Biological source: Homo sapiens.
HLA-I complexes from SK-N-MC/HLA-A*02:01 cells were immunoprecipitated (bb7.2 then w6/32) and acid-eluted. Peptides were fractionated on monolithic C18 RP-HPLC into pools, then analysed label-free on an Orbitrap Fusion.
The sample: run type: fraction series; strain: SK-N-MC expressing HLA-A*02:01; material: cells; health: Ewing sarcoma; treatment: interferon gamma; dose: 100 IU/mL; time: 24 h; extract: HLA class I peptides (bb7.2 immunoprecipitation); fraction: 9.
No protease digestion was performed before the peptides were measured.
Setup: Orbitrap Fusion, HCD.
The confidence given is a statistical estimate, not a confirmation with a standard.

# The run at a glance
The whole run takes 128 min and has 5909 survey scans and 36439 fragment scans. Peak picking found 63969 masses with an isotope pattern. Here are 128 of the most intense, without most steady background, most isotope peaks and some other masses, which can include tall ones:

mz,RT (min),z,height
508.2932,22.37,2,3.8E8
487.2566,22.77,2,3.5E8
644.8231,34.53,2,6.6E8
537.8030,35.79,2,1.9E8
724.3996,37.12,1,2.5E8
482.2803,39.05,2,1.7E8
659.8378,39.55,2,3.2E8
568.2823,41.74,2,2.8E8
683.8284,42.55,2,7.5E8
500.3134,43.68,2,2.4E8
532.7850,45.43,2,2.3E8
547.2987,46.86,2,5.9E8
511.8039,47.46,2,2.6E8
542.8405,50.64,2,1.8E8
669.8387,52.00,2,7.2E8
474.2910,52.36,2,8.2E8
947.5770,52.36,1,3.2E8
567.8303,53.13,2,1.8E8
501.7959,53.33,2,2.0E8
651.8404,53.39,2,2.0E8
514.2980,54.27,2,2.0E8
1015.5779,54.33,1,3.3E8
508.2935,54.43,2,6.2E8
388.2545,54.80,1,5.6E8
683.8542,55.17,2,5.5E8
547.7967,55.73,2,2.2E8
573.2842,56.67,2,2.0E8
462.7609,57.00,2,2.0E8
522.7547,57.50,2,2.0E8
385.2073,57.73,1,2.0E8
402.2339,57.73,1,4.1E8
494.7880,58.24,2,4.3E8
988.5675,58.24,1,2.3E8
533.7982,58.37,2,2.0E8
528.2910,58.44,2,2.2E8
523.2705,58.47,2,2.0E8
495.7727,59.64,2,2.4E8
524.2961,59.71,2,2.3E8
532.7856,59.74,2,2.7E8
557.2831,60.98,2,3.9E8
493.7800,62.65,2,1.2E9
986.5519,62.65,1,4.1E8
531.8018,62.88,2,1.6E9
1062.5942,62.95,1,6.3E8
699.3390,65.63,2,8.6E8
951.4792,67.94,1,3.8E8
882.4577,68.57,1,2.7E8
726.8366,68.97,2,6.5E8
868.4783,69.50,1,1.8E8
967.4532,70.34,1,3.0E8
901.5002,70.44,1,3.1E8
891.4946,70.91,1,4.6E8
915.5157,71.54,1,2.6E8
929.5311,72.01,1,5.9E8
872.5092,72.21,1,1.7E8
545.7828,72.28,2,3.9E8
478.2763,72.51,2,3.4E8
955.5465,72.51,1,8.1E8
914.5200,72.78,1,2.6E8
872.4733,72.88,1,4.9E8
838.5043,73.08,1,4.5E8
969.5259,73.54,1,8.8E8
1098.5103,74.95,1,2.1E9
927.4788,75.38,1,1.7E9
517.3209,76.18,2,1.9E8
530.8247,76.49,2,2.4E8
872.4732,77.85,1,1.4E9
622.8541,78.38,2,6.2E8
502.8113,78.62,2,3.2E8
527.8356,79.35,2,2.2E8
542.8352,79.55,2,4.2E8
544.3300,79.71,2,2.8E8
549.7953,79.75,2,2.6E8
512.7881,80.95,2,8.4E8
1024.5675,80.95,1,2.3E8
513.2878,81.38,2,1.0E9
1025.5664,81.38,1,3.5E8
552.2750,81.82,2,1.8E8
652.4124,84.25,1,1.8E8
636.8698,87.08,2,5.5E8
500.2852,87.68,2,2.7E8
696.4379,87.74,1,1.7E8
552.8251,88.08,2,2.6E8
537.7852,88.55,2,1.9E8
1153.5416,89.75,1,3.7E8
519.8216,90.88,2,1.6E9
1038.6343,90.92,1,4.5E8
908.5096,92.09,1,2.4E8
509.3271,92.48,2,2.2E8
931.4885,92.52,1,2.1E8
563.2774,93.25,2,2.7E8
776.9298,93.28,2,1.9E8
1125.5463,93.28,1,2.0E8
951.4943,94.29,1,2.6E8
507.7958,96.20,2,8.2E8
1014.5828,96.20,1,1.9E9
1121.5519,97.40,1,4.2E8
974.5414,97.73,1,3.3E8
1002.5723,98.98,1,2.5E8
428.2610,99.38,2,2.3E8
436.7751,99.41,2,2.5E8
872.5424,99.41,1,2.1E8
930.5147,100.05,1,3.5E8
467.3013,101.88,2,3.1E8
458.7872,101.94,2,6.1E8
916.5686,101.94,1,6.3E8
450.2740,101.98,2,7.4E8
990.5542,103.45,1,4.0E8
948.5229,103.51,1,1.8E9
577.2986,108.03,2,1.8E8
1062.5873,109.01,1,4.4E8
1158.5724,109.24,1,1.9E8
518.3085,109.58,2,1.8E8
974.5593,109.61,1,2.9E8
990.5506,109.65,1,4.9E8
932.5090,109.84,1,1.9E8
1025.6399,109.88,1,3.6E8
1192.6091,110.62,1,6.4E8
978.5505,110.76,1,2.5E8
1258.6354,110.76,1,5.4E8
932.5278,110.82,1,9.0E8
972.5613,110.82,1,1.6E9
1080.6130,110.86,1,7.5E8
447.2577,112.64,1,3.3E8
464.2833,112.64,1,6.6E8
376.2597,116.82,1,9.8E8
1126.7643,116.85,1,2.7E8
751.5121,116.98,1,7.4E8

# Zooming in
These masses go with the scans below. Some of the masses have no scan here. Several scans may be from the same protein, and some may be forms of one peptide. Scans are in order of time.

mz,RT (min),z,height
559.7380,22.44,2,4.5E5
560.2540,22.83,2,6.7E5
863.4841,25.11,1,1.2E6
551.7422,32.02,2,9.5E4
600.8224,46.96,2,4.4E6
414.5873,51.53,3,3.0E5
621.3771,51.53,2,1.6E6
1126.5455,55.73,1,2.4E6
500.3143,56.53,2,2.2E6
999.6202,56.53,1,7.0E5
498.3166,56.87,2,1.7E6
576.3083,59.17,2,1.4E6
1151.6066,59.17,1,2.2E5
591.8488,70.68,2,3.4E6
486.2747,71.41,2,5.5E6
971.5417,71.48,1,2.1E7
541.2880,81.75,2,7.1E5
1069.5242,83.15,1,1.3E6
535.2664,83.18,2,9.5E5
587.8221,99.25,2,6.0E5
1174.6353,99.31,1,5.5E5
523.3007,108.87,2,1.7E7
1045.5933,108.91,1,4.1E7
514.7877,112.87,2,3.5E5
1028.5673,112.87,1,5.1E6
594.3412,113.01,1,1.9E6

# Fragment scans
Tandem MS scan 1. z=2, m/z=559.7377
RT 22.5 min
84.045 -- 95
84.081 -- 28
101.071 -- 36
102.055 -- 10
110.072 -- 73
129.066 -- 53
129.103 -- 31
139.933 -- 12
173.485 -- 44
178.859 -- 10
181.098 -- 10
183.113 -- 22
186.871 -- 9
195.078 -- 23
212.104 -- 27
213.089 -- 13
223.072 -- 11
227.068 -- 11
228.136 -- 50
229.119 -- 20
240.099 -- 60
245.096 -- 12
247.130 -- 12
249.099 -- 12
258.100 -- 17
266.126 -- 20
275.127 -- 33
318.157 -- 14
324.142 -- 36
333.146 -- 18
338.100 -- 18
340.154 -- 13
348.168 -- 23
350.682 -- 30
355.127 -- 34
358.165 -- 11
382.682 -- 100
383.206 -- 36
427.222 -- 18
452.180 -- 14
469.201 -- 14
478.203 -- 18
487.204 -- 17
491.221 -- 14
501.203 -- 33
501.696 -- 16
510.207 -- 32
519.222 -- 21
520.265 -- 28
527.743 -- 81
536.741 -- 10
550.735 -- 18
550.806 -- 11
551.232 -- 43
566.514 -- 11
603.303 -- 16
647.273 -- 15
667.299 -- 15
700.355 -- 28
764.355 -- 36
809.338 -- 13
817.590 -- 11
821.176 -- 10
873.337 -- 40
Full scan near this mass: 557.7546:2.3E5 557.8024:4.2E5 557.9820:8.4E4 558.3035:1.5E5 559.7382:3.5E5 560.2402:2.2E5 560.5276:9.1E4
Likeliest peptide: [-17.0265]-QQDPM[+15.9949]HHQV (confidence 99%)
Peaks accounted for: 383.206 -> y3, 520.265 -> y4, 667.299 -> y5, 764.355 -> y6, 382.682 -> y6(2+), 240.099 -> b2, 355.127 -> b3, 452.180 -> b4, 873.337 -> b7, 501.203 -> b8(2+), 228.136 -> y2-H2O, 229.119 -> y2-NH3, 603.303 -> y5-CH4SO, 700.355 -> y6-CH4SO, 350.682 -> y6-CH4SO(2+), 223.072 -> b2-NH3, 338.100 -> b3-NH3, 809.338 -> b7-CH4SO, 84.045 -> a1, 212.104 -> a2, 527.743 -> precursor-CH4SO(2+), 550.735 -> precursor-H2O(2+), 551.232 -> precursor-NH3(2+), 213.089 -> int(DP), 245.096 -> int(PM[+15.9949]), 247.130 -> int(HH-CO), 266.126 -> int(HQ), 275.127 -> int(HH), 647.273 -> int(PM[+15.9949]HHQ), 101.071 -> immonium Q, 110.072 -> immonium H

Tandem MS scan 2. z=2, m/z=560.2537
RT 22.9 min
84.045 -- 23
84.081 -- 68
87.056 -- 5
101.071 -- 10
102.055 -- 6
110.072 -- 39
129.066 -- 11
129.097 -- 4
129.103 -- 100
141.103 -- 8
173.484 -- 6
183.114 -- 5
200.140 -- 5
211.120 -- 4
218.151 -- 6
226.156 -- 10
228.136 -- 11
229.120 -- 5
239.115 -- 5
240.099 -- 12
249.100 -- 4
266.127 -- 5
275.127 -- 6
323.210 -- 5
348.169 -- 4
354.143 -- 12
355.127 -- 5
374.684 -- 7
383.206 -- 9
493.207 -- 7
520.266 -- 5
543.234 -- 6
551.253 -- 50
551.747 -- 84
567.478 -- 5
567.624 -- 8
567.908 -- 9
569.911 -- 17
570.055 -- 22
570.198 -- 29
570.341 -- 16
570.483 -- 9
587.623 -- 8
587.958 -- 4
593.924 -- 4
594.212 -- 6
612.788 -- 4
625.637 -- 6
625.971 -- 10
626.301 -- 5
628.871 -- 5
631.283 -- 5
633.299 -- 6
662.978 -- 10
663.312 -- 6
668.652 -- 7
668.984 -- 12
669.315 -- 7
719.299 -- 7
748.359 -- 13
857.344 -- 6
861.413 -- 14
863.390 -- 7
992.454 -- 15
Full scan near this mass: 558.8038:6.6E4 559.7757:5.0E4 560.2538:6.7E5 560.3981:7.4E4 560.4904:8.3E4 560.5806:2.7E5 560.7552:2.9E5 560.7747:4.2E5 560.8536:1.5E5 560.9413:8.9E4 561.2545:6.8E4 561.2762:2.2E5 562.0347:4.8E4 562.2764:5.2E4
Likeliest peptide: QQDPMHHQV (confidence 99%)
Peaks accounted for: 383.206 -> y3, 520.266 -> y4, 748.359 -> y6, 374.684 -> y6(2+), 863.390 -> y7, 228.136 -> y2-H2O, 229.120 -> y2-NH3, 239.115 -> b2-H2O, 240.099 -> b2-NH3, 354.143 -> b3-H2O, 355.127 -> b3-NH3, 719.299 -> b6-H2O, 857.344 -> b7-NH3, 493.207 -> b8-NH3(2+), 101.071 -> a1, 551.253 -> precursor-H2O(2+), 551.747 -> precursor-NH3(2+), 631.283 -> int(PMHHQ), 84.045 -> immonium Q-NH3, 110.072 -> immonium H

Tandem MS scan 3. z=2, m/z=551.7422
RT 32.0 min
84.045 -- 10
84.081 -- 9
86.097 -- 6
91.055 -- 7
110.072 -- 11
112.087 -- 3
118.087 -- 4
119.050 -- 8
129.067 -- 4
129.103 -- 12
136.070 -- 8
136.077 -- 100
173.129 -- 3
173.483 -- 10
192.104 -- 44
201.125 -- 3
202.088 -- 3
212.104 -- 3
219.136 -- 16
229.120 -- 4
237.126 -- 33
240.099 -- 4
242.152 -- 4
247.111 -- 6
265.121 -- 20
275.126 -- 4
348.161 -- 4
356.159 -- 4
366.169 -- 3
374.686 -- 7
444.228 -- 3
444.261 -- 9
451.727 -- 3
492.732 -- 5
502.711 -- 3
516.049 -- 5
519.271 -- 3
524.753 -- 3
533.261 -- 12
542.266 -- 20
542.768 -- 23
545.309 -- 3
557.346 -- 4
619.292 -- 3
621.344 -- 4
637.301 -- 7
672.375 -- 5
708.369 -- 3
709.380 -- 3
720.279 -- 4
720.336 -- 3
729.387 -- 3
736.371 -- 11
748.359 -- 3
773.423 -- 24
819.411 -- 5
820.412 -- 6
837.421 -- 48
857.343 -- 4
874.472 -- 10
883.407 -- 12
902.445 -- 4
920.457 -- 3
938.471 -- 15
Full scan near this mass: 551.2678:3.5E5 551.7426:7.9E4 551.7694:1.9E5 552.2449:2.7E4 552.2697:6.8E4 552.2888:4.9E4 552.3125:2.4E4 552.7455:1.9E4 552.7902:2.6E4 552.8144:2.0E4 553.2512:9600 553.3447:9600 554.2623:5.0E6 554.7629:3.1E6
Compared with scan 1, the neutral mass is about 15.99 Da lighter. Shared peaks include scan 1's b2. Moved by the same mass, divided by the ion's charge: that scan's b7 to 857.343, y6 to 748.359, y6(2+) to 374.686.
Likeliest peptide: [-17.0265]-QQDPMHHQV (confidence 90%)
Peaks accounted for: 118.087 -> y1, 748.359 -> y6, 374.686 -> y6(2+), 240.099 -> b2, 720.279 -> b6, 857.343 -> b7, 229.120 -> y2-NH3, 366.169 -> y6-NH3(2+), 84.045 -> a1, 212.104 -> a2, 110.072 -> immonium H
Further peaks fit a co-eluting peptide: YTTDRVM[+15.9949]TV (2+, m/z 551.27): 219.136 -> y2, 265.121 -> b2, 621.344 -> y5, 637.301 -> b5, 736.371 -> b6, 837.421 -> y7, 883.407 -> b7, 938.471 -> y8

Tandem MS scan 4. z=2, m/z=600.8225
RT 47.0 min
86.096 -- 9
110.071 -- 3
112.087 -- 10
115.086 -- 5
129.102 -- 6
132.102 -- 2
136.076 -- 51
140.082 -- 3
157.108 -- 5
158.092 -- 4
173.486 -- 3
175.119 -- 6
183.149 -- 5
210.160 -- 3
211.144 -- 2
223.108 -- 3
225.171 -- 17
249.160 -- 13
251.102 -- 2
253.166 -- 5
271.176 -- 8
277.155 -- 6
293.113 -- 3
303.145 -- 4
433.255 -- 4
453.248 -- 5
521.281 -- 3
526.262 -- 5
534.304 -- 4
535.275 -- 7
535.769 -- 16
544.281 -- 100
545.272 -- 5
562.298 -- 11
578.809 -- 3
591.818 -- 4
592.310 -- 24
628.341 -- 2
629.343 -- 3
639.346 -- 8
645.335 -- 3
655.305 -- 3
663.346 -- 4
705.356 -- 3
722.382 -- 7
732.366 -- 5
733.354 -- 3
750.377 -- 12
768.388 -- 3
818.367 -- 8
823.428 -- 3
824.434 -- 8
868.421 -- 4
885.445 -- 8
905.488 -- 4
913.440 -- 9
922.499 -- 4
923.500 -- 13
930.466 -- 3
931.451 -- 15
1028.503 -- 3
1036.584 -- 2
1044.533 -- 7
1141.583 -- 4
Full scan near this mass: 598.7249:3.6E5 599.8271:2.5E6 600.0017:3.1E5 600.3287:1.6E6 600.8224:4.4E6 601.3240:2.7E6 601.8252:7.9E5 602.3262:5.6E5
Likeliest peptide: no peptide assigned

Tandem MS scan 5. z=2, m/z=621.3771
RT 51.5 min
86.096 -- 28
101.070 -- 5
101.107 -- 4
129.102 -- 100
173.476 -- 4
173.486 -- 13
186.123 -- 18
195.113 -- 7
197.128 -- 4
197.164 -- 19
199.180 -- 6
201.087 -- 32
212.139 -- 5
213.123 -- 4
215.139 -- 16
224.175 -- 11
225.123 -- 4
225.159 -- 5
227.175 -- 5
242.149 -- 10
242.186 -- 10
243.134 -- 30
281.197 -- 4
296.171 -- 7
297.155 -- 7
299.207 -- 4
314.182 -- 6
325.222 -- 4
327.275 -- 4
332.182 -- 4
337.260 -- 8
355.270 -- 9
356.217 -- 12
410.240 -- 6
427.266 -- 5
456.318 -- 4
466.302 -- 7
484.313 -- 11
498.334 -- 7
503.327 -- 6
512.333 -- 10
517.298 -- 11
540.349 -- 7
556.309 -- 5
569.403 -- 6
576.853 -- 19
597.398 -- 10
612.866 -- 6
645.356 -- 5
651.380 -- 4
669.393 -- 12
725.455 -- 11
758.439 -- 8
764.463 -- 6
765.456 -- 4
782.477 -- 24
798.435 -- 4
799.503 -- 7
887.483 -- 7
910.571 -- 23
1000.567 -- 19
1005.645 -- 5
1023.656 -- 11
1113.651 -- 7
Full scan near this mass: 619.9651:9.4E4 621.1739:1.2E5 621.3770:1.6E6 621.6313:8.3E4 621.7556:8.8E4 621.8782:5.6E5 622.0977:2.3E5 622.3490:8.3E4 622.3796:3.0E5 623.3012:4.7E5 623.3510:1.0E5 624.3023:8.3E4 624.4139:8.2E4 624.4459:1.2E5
Likeliest peptide: KLLEIQGKIEA (confidence 99%)
Peaks accounted for: 332.182 -> y3, 517.298 -> y5, 645.356 -> y6, 758.439 -> y7, 887.483 -> y8, 1000.567 -> y9, 1113.651 -> y10, 242.186 -> b2, 355.270 -> b3, 484.313 -> b4, 597.398 -> b5, 725.455 -> b6, 782.477 -> b7, 910.571 -> b8, 1023.656 -> b9, 512.333 -> b9(2+), 576.853 -> b10(2+), 201.087 -> y2-H2O, 224.175 -> b2-H2O, 225.159 -> b2-NH3, 337.260 -> b3-H2O, 466.302 -> b4-H2O, 764.463 -> b7-H2O, 765.456 -> b7-NH3, 1005.645 -> b9-H2O, 503.327 -> b9-H2O(2+), 101.107 -> a1, 327.275 -> a3, 456.318 -> a4, 569.403 -> a5, 612.866 -> precursor-NH3(2+), 186.123 -> int(GK), 199.180 -> int(LL-CO), 215.139 -> int(LE-CO), 225.123 -> int(LE-H2O), 227.175 -> int(LL), 242.149 -> int(IQ), 243.134 -> int(LE), 299.207 -> int(GKI), 314.182 -> int(QGK), 356.217 -> int(LLE), 427.266 -> int(IQGK), 86.096 -> immonium L/I, 101.070 -> immonium Q

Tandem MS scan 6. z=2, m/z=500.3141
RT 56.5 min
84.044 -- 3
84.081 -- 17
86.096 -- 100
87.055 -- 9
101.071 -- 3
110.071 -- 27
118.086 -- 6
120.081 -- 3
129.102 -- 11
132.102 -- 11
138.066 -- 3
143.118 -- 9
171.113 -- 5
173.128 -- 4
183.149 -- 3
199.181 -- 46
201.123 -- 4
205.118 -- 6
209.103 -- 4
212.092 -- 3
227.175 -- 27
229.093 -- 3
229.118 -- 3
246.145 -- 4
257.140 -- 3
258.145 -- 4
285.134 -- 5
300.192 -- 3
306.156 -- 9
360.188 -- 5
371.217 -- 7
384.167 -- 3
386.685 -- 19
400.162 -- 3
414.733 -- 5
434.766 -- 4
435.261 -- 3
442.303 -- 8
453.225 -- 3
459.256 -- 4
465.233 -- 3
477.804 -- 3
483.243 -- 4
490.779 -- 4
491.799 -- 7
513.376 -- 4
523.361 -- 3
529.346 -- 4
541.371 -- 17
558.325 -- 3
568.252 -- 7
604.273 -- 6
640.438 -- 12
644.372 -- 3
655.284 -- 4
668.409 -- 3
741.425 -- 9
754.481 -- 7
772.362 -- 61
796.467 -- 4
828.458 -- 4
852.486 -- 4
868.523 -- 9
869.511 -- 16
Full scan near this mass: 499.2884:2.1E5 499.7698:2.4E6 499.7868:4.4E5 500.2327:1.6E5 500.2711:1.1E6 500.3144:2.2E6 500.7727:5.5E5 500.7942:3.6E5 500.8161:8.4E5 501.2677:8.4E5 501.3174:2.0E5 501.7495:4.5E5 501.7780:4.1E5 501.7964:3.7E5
Likeliest peptide: KLTVVVNNI (confidence 99%)
Peaks accounted for: 132.102 -> y1, 246.145 -> y2, 360.188 -> y3, 459.256 -> y4, 558.325 -> y5, 442.303 -> b4, 541.371 -> b5, 640.438 -> b6, 754.481 -> b7, 868.523 -> b8, 434.766 -> b8(2+), 229.118 -> y2-NH3, 523.361 -> b5-H2O, 513.376 -> a5, 491.799 -> precursor-NH3(2+), 300.192 -> int(TVV), 84.081 -> immonium K-NH3, 86.096 -> immonium L/I, 87.055 -> immonium N

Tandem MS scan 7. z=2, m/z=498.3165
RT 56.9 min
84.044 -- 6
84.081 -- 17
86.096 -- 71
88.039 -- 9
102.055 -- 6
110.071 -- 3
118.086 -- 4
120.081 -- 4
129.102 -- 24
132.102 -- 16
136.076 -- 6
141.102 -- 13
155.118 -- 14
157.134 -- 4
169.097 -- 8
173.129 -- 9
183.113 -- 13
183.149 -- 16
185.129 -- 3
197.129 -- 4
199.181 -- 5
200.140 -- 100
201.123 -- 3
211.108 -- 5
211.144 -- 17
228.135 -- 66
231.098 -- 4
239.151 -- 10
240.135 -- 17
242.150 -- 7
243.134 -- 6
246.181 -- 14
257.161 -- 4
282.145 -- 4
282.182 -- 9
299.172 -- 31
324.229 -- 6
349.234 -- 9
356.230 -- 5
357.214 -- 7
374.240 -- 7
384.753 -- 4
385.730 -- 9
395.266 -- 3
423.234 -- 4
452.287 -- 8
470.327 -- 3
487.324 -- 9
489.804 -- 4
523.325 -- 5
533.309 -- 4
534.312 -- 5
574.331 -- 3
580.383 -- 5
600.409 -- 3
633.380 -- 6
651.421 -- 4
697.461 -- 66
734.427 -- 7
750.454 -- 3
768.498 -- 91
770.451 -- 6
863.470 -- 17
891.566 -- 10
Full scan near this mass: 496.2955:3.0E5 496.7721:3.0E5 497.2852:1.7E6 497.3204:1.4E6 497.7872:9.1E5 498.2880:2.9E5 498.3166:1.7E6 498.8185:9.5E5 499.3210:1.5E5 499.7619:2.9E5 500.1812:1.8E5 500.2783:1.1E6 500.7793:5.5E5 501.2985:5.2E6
Likeliest peptide: NIAPIIQKV (confidence 99%)
Peaks accounted for: 118.086 -> y1, 246.181 -> y2, 374.240 -> y3, 487.324 -> y4, 600.409 -> y5, 697.461 -> y6, 349.234 -> y6(2+), 768.498 -> y7, 384.753 -> y7(2+), 228.135 -> b2, 299.172 -> b3, 750.454 -> b7, 356.230 -> y3-H2O, 357.214 -> y3-NH3, 211.108 -> b2-NH3, 282.145 -> b3-NH3, 200.140 -> a2, 489.804 -> precursor-NH3(2+), 141.102 -> int(AP-CO), 157.134 -> int(IA-CO), 169.097 -> int(AP), 183.149 -> int(PI-CO), 185.129 -> int(IA), 211.144 -> int(PI), 242.150 -> int(IQ), 257.161 -> int(QK), 282.182 -> int(IAP), 324.229 -> int(PII), 395.266 -> int(IAPI), 452.287 -> int(PIIQ), 580.383 -> int(PIIQK), 84.044 -> immonium Q-NH3, 84.081 -> immonium K-NH3, 86.096 -> immonium L/I

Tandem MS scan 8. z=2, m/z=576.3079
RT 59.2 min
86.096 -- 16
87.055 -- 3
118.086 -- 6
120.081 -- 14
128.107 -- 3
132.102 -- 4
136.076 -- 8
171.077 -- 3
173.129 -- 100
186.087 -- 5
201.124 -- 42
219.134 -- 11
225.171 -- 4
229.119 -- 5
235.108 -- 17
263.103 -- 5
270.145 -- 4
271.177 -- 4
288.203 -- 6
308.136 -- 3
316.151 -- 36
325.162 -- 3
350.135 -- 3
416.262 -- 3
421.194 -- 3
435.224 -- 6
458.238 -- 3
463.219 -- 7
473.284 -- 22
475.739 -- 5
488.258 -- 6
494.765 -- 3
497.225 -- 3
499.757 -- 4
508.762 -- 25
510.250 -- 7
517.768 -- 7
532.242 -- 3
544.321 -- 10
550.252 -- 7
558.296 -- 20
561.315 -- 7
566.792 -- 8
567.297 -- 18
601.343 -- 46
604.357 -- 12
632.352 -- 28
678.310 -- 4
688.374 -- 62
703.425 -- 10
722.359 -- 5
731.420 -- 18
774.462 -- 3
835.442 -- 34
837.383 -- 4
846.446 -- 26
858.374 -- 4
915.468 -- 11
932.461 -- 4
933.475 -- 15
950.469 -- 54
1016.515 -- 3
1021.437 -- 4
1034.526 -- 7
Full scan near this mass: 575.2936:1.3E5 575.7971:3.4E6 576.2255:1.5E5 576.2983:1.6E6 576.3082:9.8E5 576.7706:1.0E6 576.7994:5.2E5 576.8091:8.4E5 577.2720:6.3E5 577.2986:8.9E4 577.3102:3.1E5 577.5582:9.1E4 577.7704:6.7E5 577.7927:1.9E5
Likeliest peptide: RLFSGAVDSTV (confidence 99%)
Peaks accounted for: 118.086 -> y1, 219.134 -> y2, 421.194 -> y4, 561.315 -> b5, 632.352 -> b6, 731.420 -> b7, 846.446 -> b8, 933.475 -> b9, 1034.526 -> b10, 517.768 -> b10(2+), 201.124 -> y2-H2O, 915.468 -> b9-H2O, 458.238 -> b9-H2O(2+), 1016.515 -> b10-H2O, 508.762 -> b10-H2O(2+), 604.357 -> a6, 703.425 -> a7, 567.297 -> precursor-H2O(2+), 86.096 -> immonium L/I, 120.081 -> immonium F

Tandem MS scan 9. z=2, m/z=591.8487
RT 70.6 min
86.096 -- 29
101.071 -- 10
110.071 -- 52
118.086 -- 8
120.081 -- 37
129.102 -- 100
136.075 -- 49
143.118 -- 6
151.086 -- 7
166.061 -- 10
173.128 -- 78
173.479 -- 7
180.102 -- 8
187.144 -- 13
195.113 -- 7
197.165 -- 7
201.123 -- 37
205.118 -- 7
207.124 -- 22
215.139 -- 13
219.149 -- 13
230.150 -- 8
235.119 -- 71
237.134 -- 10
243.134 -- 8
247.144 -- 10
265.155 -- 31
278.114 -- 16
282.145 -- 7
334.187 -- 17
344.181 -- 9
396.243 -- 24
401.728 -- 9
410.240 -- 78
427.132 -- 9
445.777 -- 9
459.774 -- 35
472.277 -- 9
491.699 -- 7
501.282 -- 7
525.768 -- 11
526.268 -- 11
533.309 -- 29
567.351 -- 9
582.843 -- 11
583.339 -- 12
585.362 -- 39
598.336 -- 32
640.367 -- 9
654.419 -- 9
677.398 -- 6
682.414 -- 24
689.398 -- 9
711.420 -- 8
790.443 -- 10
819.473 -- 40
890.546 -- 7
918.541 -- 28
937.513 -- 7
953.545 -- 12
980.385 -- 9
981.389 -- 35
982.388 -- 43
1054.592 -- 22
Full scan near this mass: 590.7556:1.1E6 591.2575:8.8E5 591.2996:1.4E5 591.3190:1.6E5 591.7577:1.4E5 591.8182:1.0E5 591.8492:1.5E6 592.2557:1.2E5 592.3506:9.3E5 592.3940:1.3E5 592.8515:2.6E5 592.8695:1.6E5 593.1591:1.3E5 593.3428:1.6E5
Likeliest peptide: KTLELPHVFV (confidence 99%)
Peaks accounted for: 118.086 -> y1, 265.155 -> y2, 501.282 -> y4, 598.336 -> y5, 711.420 -> y6, 953.545 -> y8, 1054.592 -> y9, 230.150 -> b2, 472.277 -> b4, 585.362 -> b5, 682.414 -> b6, 819.473 -> b7, 410.240 -> b7(2+), 918.541 -> b8, 459.774 -> b8(2+), 533.309 -> b9(2+), 247.144 -> y2-H2O, 567.351 -> b5-H2O, 401.728 -> b7-NH3(2+), 654.419 -> a6, 890.546 -> a8, 582.843 -> precursor-H2O(2+), 583.339 -> precursor-NH3(2+), 187.144 -> int(TL-CO), 207.124 -> int(PH-CO), 215.139 -> int(TL), 235.119 -> int(PH), 237.134 -> int(HV), 243.134 -> int(LE), 334.187 -> int(PHV), 344.181 -> int(TLE), 86.096 -> immonium L/I, 110.071 -> immonium H, 120.081 -> immonium F

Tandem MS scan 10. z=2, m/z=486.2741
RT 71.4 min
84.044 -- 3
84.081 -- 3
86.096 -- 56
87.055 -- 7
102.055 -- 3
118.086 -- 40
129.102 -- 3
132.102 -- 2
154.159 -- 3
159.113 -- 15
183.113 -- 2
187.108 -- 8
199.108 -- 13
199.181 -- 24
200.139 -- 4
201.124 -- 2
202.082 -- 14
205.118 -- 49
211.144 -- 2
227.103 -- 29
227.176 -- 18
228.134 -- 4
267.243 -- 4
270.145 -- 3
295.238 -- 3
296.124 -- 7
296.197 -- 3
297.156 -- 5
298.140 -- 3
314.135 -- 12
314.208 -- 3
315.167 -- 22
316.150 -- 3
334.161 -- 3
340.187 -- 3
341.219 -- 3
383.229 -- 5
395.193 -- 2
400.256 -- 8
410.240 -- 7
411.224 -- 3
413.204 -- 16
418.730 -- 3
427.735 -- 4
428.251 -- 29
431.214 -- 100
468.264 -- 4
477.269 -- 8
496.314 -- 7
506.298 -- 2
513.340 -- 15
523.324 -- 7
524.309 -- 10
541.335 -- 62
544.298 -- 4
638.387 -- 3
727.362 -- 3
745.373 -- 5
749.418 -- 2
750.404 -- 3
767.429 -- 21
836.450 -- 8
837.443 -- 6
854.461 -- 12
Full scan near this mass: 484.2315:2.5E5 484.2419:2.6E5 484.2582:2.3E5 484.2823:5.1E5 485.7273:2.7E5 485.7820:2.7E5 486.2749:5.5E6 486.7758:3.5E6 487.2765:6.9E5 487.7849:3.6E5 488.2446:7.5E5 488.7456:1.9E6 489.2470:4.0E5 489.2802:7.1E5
Likeliest peptide: ILSNLPESV (confidence 99%)
Peaks accounted for: 118.086 -> y1, 205.118 -> y2, 334.161 -> y3, 431.214 -> y4, 544.298 -> y5, 745.373 -> y7, 227.176 -> b2, 314.208 -> b3, 428.251 -> b4, 541.335 -> b5, 638.387 -> b6, 767.429 -> b7, 854.461 -> b8, 187.108 -> y2-H2O, 316.150 -> y3-H2O, 413.204 -> y4-H2O, 727.362 -> y7-H2O, 296.197 -> b3-H2O, 410.240 -> b4-H2O, 411.224 -> b4-NH3, 523.324 -> b5-H2O, 524.309 -> b5-NH3, 749.418 -> b7-H2O, 750.404 -> b7-NH3, 836.450 -> b8-H2O, 837.443 -> b8-NH3, 199.181 -> a2, 400.256 -> a4, 513.340 -> a5, 477.269 -> precursor-H2O(2+), 183.113 -> int(LS-H2O), 199.108 -> int(PE-CO), 200.139 -> int(NL-CO), 201.124 -> int(LS), 202.082 -> int(SN), 211.144 -> int(LP), 227.103 -> int(PE), 228.134 -> int(NL), 296.124 -> int(PES-H2O), 297.156 -> int(LSN-H2O), 314.135 -> int(PES), 315.167 -> int(LSN), 340.187 -> int(LPE), 84.044 -> immonium E-H2O, 86.096 -> immonium L/I, 87.055 -> immonium N, 102.055 -> immonium E

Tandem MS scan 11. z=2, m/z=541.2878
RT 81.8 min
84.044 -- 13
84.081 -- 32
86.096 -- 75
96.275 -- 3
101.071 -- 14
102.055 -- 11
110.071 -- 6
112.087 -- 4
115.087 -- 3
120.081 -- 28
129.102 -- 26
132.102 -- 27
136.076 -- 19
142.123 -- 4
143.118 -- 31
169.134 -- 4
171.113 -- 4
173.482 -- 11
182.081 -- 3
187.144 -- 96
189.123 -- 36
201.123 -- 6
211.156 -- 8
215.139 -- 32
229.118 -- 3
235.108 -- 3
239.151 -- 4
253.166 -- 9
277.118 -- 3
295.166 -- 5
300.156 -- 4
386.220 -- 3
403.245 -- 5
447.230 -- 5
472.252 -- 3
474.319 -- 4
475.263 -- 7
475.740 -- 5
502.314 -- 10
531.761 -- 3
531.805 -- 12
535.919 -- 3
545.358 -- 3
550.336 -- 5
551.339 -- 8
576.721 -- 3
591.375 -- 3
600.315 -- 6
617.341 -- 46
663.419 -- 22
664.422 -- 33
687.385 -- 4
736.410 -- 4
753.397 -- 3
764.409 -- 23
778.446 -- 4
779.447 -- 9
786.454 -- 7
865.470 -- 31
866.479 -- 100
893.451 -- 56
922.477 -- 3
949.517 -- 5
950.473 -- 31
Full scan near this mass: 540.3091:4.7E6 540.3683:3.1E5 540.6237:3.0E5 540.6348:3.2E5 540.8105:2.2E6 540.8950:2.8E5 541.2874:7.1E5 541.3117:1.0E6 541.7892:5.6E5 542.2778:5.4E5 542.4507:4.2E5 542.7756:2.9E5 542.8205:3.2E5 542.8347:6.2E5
Likeliest peptide: RVFVDFEGI (confidence 99%)
Peaks accounted for: 132.102 -> y1, 189.123 -> y2, 403.245 -> b3, 502.314 -> b4, 617.341 -> b5, 764.409 -> b6, 893.451 -> b7, 447.230 -> b7(2+), 950.473 -> b8, 475.740 -> b8(2+), 171.113 -> y2-H2O, 300.156 -> y3-H2O, 239.151 -> b2-NH3, 386.220 -> b3-NH3, 600.315 -> b5-NH3, 474.319 -> a4, 736.410 -> a6, 922.477 -> a8, 84.044 -> immonium E-H2O, 86.096 -> immonium L/I, 102.055 -> immonium E, 112.087 -> immonium R-NH3, 120.081 -> immonium F

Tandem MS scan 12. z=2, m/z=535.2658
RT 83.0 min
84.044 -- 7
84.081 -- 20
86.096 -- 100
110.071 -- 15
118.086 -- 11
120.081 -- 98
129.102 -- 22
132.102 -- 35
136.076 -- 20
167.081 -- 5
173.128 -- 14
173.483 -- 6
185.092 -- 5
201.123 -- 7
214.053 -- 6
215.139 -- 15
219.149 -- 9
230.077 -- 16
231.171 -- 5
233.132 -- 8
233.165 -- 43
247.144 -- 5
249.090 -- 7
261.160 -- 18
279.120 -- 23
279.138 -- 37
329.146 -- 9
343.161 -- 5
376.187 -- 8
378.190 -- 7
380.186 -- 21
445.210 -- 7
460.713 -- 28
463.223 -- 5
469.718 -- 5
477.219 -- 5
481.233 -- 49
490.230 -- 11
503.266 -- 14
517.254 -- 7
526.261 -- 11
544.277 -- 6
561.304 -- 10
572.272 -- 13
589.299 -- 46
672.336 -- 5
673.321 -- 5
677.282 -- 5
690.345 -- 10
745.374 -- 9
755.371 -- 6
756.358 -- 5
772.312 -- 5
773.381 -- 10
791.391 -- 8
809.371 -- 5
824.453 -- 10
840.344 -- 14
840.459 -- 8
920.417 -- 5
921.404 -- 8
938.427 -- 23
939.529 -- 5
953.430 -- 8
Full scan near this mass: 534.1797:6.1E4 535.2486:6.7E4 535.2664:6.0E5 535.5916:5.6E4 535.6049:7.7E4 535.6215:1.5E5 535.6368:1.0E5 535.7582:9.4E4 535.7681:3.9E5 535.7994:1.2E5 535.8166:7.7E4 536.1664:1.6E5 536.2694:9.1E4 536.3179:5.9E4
Likeliest peptide: FLDNVTTM[+15.9949]L (confidence 99%)
Peaks accounted for: 132.102 -> y1, 279.138 -> y2, 380.186 -> y3, 481.233 -> y4, 809.371 -> y7, 261.160 -> b2, 376.187 -> b3, 490.230 -> b4, 589.299 -> b5, 690.345 -> b6, 791.391 -> b7, 938.427 -> b8, 215.139 -> y2-CH4SO, 463.223 -> y4-H2O, 745.374 -> y7-CH4SO, 572.272 -> b5-NH3, 672.336 -> b6-H2O, 673.321 -> b6-NH3, 773.381 -> b7-H2O, 920.417 -> b8-H2O, 921.404 -> b8-NH3, 233.165 -> a2, 561.304 -> a5, 503.266 -> precursor-CH4SO(2+), 526.261 -> precursor-H2O(2+), 173.128 -> int(VT-CO), 201.123 -> int(VT), 230.077 -> int(DN), 249.090 -> int(TM[+15.9949]), 329.146 -> int(DNV), 343.161 -> int(LDN), 86.096 -> immonium L/I, 120.081 -> immonium F

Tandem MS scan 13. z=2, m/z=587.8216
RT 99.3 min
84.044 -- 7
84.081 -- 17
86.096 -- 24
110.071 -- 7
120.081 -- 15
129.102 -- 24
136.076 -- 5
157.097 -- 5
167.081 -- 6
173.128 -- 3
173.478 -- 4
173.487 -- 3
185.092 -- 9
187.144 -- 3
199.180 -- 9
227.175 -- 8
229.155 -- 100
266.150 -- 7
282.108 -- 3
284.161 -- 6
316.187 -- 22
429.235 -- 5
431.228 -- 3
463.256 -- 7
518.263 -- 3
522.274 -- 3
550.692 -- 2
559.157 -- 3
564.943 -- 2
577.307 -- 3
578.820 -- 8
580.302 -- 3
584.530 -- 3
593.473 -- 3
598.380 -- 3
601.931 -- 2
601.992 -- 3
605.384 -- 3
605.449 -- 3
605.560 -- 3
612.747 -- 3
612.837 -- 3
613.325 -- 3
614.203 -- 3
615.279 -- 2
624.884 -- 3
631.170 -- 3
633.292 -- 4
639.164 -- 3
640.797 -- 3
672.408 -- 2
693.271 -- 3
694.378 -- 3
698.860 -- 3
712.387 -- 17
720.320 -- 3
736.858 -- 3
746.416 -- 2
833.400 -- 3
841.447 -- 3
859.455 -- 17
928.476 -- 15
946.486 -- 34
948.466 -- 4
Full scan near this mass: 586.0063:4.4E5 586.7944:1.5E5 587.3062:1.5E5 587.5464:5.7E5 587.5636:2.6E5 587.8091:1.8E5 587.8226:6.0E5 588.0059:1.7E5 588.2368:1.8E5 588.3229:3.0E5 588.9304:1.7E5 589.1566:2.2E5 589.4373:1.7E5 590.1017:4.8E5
Likeliest peptide: ILSDPSVFSPL (confidence 99%)
Peaks accounted for: 229.155 -> y2, 316.187 -> y3, 463.256 -> y4, 948.466 -> y9, 227.175 -> b2, 429.235 -> b4, 613.325 -> b6, 712.387 -> b7, 859.455 -> b8, 946.486 -> b9, 694.378 -> b7-H2O, 841.447 -> b8-H2O, 928.476 -> b9-H2O, 199.180 -> a2, 578.820 -> precursor-H2O(2+), 157.097 -> int(PS-CO), 167.081 -> int(PS-H2O), 185.092 -> int(PS), 266.150 -> int(PSV-H2O), 284.161 -> int(PSV), 431.228 -> int(PSVF), 518.263 -> int(PSVFS), 86.096 -> immonium L/I, 120.081 -> immonium F

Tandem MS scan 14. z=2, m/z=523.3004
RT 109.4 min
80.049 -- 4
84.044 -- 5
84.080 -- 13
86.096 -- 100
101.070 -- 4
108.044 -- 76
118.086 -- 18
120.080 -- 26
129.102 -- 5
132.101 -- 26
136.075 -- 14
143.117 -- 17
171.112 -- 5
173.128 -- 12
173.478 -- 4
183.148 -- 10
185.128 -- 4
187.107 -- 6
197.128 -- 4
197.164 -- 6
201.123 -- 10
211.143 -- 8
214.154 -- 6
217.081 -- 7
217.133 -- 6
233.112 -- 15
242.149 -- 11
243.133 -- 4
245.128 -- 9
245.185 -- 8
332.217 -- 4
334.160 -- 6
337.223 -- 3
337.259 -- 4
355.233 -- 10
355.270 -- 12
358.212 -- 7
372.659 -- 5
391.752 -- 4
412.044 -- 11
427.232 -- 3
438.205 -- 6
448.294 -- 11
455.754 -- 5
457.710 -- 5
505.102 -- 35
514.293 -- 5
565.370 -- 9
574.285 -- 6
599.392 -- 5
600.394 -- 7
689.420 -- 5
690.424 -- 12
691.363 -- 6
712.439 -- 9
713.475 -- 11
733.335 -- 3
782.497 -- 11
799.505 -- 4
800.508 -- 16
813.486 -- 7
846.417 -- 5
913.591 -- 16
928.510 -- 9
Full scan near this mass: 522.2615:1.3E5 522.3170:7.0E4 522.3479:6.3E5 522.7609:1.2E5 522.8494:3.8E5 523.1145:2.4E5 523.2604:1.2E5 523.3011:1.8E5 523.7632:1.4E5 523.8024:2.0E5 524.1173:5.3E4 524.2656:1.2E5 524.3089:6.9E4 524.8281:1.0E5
Likeliest peptide: QLIPIFTDV (confidence 99%)
Peaks accounted for: 118.086 -> y1, 233.112 -> y2, 334.160 -> y3, 691.363 -> y6, 242.149 -> b2, 355.233 -> b3, 565.370 -> b5, 712.439 -> b6, 813.486 -> b7, 928.510 -> b8, 337.223 -> b3-H2O, 101.070 -> a1, 214.154 -> a2, 514.293 -> precursor-H2O(2+), 358.212 -> int(PIF), 574.285 -> int(PIFTD), 84.044 -> immonium Q-NH3, 86.096 -> immonium L/I, 120.080 -> immonium F

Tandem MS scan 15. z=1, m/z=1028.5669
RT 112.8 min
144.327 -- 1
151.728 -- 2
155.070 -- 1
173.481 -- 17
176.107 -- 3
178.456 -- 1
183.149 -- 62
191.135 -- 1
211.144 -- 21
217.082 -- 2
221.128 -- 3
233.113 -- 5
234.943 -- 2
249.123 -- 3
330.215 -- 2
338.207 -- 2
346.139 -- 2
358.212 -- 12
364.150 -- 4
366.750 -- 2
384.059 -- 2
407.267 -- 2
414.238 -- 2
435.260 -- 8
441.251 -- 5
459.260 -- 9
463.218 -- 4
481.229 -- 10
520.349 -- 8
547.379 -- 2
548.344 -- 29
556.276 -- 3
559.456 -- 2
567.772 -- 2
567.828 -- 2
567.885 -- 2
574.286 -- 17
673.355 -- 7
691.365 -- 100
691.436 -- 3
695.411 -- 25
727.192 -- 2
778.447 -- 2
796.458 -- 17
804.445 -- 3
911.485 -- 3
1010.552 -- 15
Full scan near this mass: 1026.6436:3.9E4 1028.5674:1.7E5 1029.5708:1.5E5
Against scan 14, the neutral mass is about 17.03 Da lighter. Shared peaks include that scan's y2 and y6. Moved by the same mass: that scan's b3 to 338.207, b5 to 548.344, b6 to 695.411, b7 to 796.458, b8 to 911.485.
Likeliest peptide: [-17.0265]-QLIPIFTDV (confidence 99%)
Peaks accounted for: 233.113 -> y2, 481.229 -> y4, 691.365 -> y6, 804.445 -> y7, 338.207 -> b3, 435.260 -> b4, 548.344 -> b5, 695.411 -> b6, 796.458 -> b7, 911.485 -> b8, 463.218 -> y4-H2O, 673.355 -> y6-H2O, 778.447 -> b7-H2O, 407.267 -> a4, 520.349 -> a5, 1010.552 -> precursor-H2O, 183.149 -> int(IP-CO), 211.144 -> int(IP), 217.082 -> int(TD), 221.128 -> int(FT-CO), 249.123 -> int(FT), 346.139 -> int(FTD-H2O), 358.212 -> int(PIF), 364.150 -> int(FTD), 459.260 -> int(PIFT), 574.286 -> int(PIFTD)

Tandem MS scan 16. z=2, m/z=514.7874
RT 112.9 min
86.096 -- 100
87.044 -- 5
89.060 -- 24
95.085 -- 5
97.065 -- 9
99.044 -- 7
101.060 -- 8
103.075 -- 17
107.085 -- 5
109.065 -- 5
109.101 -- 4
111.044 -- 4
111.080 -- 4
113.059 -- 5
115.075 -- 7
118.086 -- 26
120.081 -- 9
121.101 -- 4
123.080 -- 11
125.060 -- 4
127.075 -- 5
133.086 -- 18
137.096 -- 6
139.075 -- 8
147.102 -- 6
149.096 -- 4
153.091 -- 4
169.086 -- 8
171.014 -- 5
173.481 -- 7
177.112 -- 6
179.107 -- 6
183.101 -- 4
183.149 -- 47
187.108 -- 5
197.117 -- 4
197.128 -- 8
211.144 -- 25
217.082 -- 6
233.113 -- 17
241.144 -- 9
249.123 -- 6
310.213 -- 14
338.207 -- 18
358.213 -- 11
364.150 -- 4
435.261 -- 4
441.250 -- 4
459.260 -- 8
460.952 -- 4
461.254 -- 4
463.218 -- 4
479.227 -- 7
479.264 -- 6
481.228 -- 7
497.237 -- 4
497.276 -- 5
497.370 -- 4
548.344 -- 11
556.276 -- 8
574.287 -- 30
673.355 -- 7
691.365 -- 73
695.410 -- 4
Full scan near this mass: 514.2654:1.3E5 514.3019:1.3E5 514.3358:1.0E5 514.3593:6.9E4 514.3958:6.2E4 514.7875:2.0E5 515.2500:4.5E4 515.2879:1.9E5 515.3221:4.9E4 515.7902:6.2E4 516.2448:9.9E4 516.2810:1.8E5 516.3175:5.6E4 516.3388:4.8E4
The same neutral mass as scan 15, in a different charge state and at about the same time. Recurring here: scan 15's b3, b4, b5, b6, y2, y4 and y6.
Likeliest peptide: [-17.0265]-QLIPIFTDV (confidence 99%)
Peaks accounted for: 118.086 -> y1, 233.113 -> y2, 481.228 -> y4, 691.365 -> y6, 338.207 -> b3, 435.261 -> b4, 548.344 -> b5, 695.410 -> b6, 463.218 -> y4-H2O, 673.355 -> y6-H2O, 197.128 -> a2, 310.213 -> a3, 183.149 -> int(IP-CO), 211.144 -> int(IP), 217.082 -> int(TD), 249.123 -> int(FT), 358.213 -> int(PIF), 364.150 -> int(FTD), 459.260 -> int(PIFT), 574.287 -> int(PIFTD), 86.096 -> immonium L/I, 120.081 -> immonium F

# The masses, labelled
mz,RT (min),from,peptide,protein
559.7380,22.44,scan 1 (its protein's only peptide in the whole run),[-17.0265]-QQDPM[+15.9949]HHQV,SCAF4 (rests on one peptide)
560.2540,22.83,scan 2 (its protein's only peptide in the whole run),QQDPMHHQV,SCAF4 (rests on one peptide)
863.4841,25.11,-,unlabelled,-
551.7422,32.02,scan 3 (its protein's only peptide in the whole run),[-17.0265]-QQDPMHHQV,SCAF4 (rests on one peptide)
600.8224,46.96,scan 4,unlabelled,-
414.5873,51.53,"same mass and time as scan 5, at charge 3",KLLEIQGKIEA,GTF3C4
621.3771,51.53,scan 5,KLLEIQGKIEA,GTF3C4
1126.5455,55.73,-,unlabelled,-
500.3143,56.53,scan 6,KLTVVVNNI,TRAF7
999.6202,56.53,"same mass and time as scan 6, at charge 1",KLTVVVNNI,TRAF7
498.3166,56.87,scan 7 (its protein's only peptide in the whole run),NIAPIIQKV,CPNE4 (rests on one peptide)
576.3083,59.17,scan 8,RLFSGAVDSTV,TRAF7
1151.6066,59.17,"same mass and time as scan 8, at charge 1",RLFSGAVDSTV,TRAF7
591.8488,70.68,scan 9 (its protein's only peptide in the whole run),KTLELPHVFV,ORC5 (rests on one peptide)
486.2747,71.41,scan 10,ILSNLPESV,KMT2A
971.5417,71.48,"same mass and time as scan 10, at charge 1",ILSNLPESV,KMT2A
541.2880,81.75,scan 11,RVFVDFEGI,KMT2A
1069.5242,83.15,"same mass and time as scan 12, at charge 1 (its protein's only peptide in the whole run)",FLDNVTTM[+15.9949]L,OCA2 (rests on one peptide)
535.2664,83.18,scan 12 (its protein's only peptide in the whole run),FLDNVTTM[+15.9949]L,OCA2 (rests on one peptide)
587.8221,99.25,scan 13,ILSDPSVFSPL,KMT2A
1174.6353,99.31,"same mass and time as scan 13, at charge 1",ILSDPSVFSPL,KMT2A
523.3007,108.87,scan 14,QLIPIFTDV,GTF3C4
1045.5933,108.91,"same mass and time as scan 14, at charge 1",QLIPIFTDV,GTF3C4
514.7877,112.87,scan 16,[-17.0265]-QLIPIFTDV,GTF3C4
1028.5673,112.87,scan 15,[-17.0265]-QLIPIFTDV,GTF3C4
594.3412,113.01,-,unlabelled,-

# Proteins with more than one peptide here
- Scans 5, 14, 15 and 16: 2 peptides of General transcription factor 3C polypeptide 4 (GTF3C4, Q9UKN8). These scans cover residues 449-457 and 668-678 of its 822 residues.
- Scans 6 and 8: 2 peptides of E3 ubiquitin-protein ligase TRAF7 (TRAF7, Q6Q0C0). These scans cover residues 167-175 and 655-665 of its 670 residues.
- Scans 10, 11 and 13: 3 peptides of Histone-lysine N-methyltransferase 2A (KMT2A, Q03164). These scans cover residues 189-199, 1609-1617 and 1996-2004 of its 3969 residues.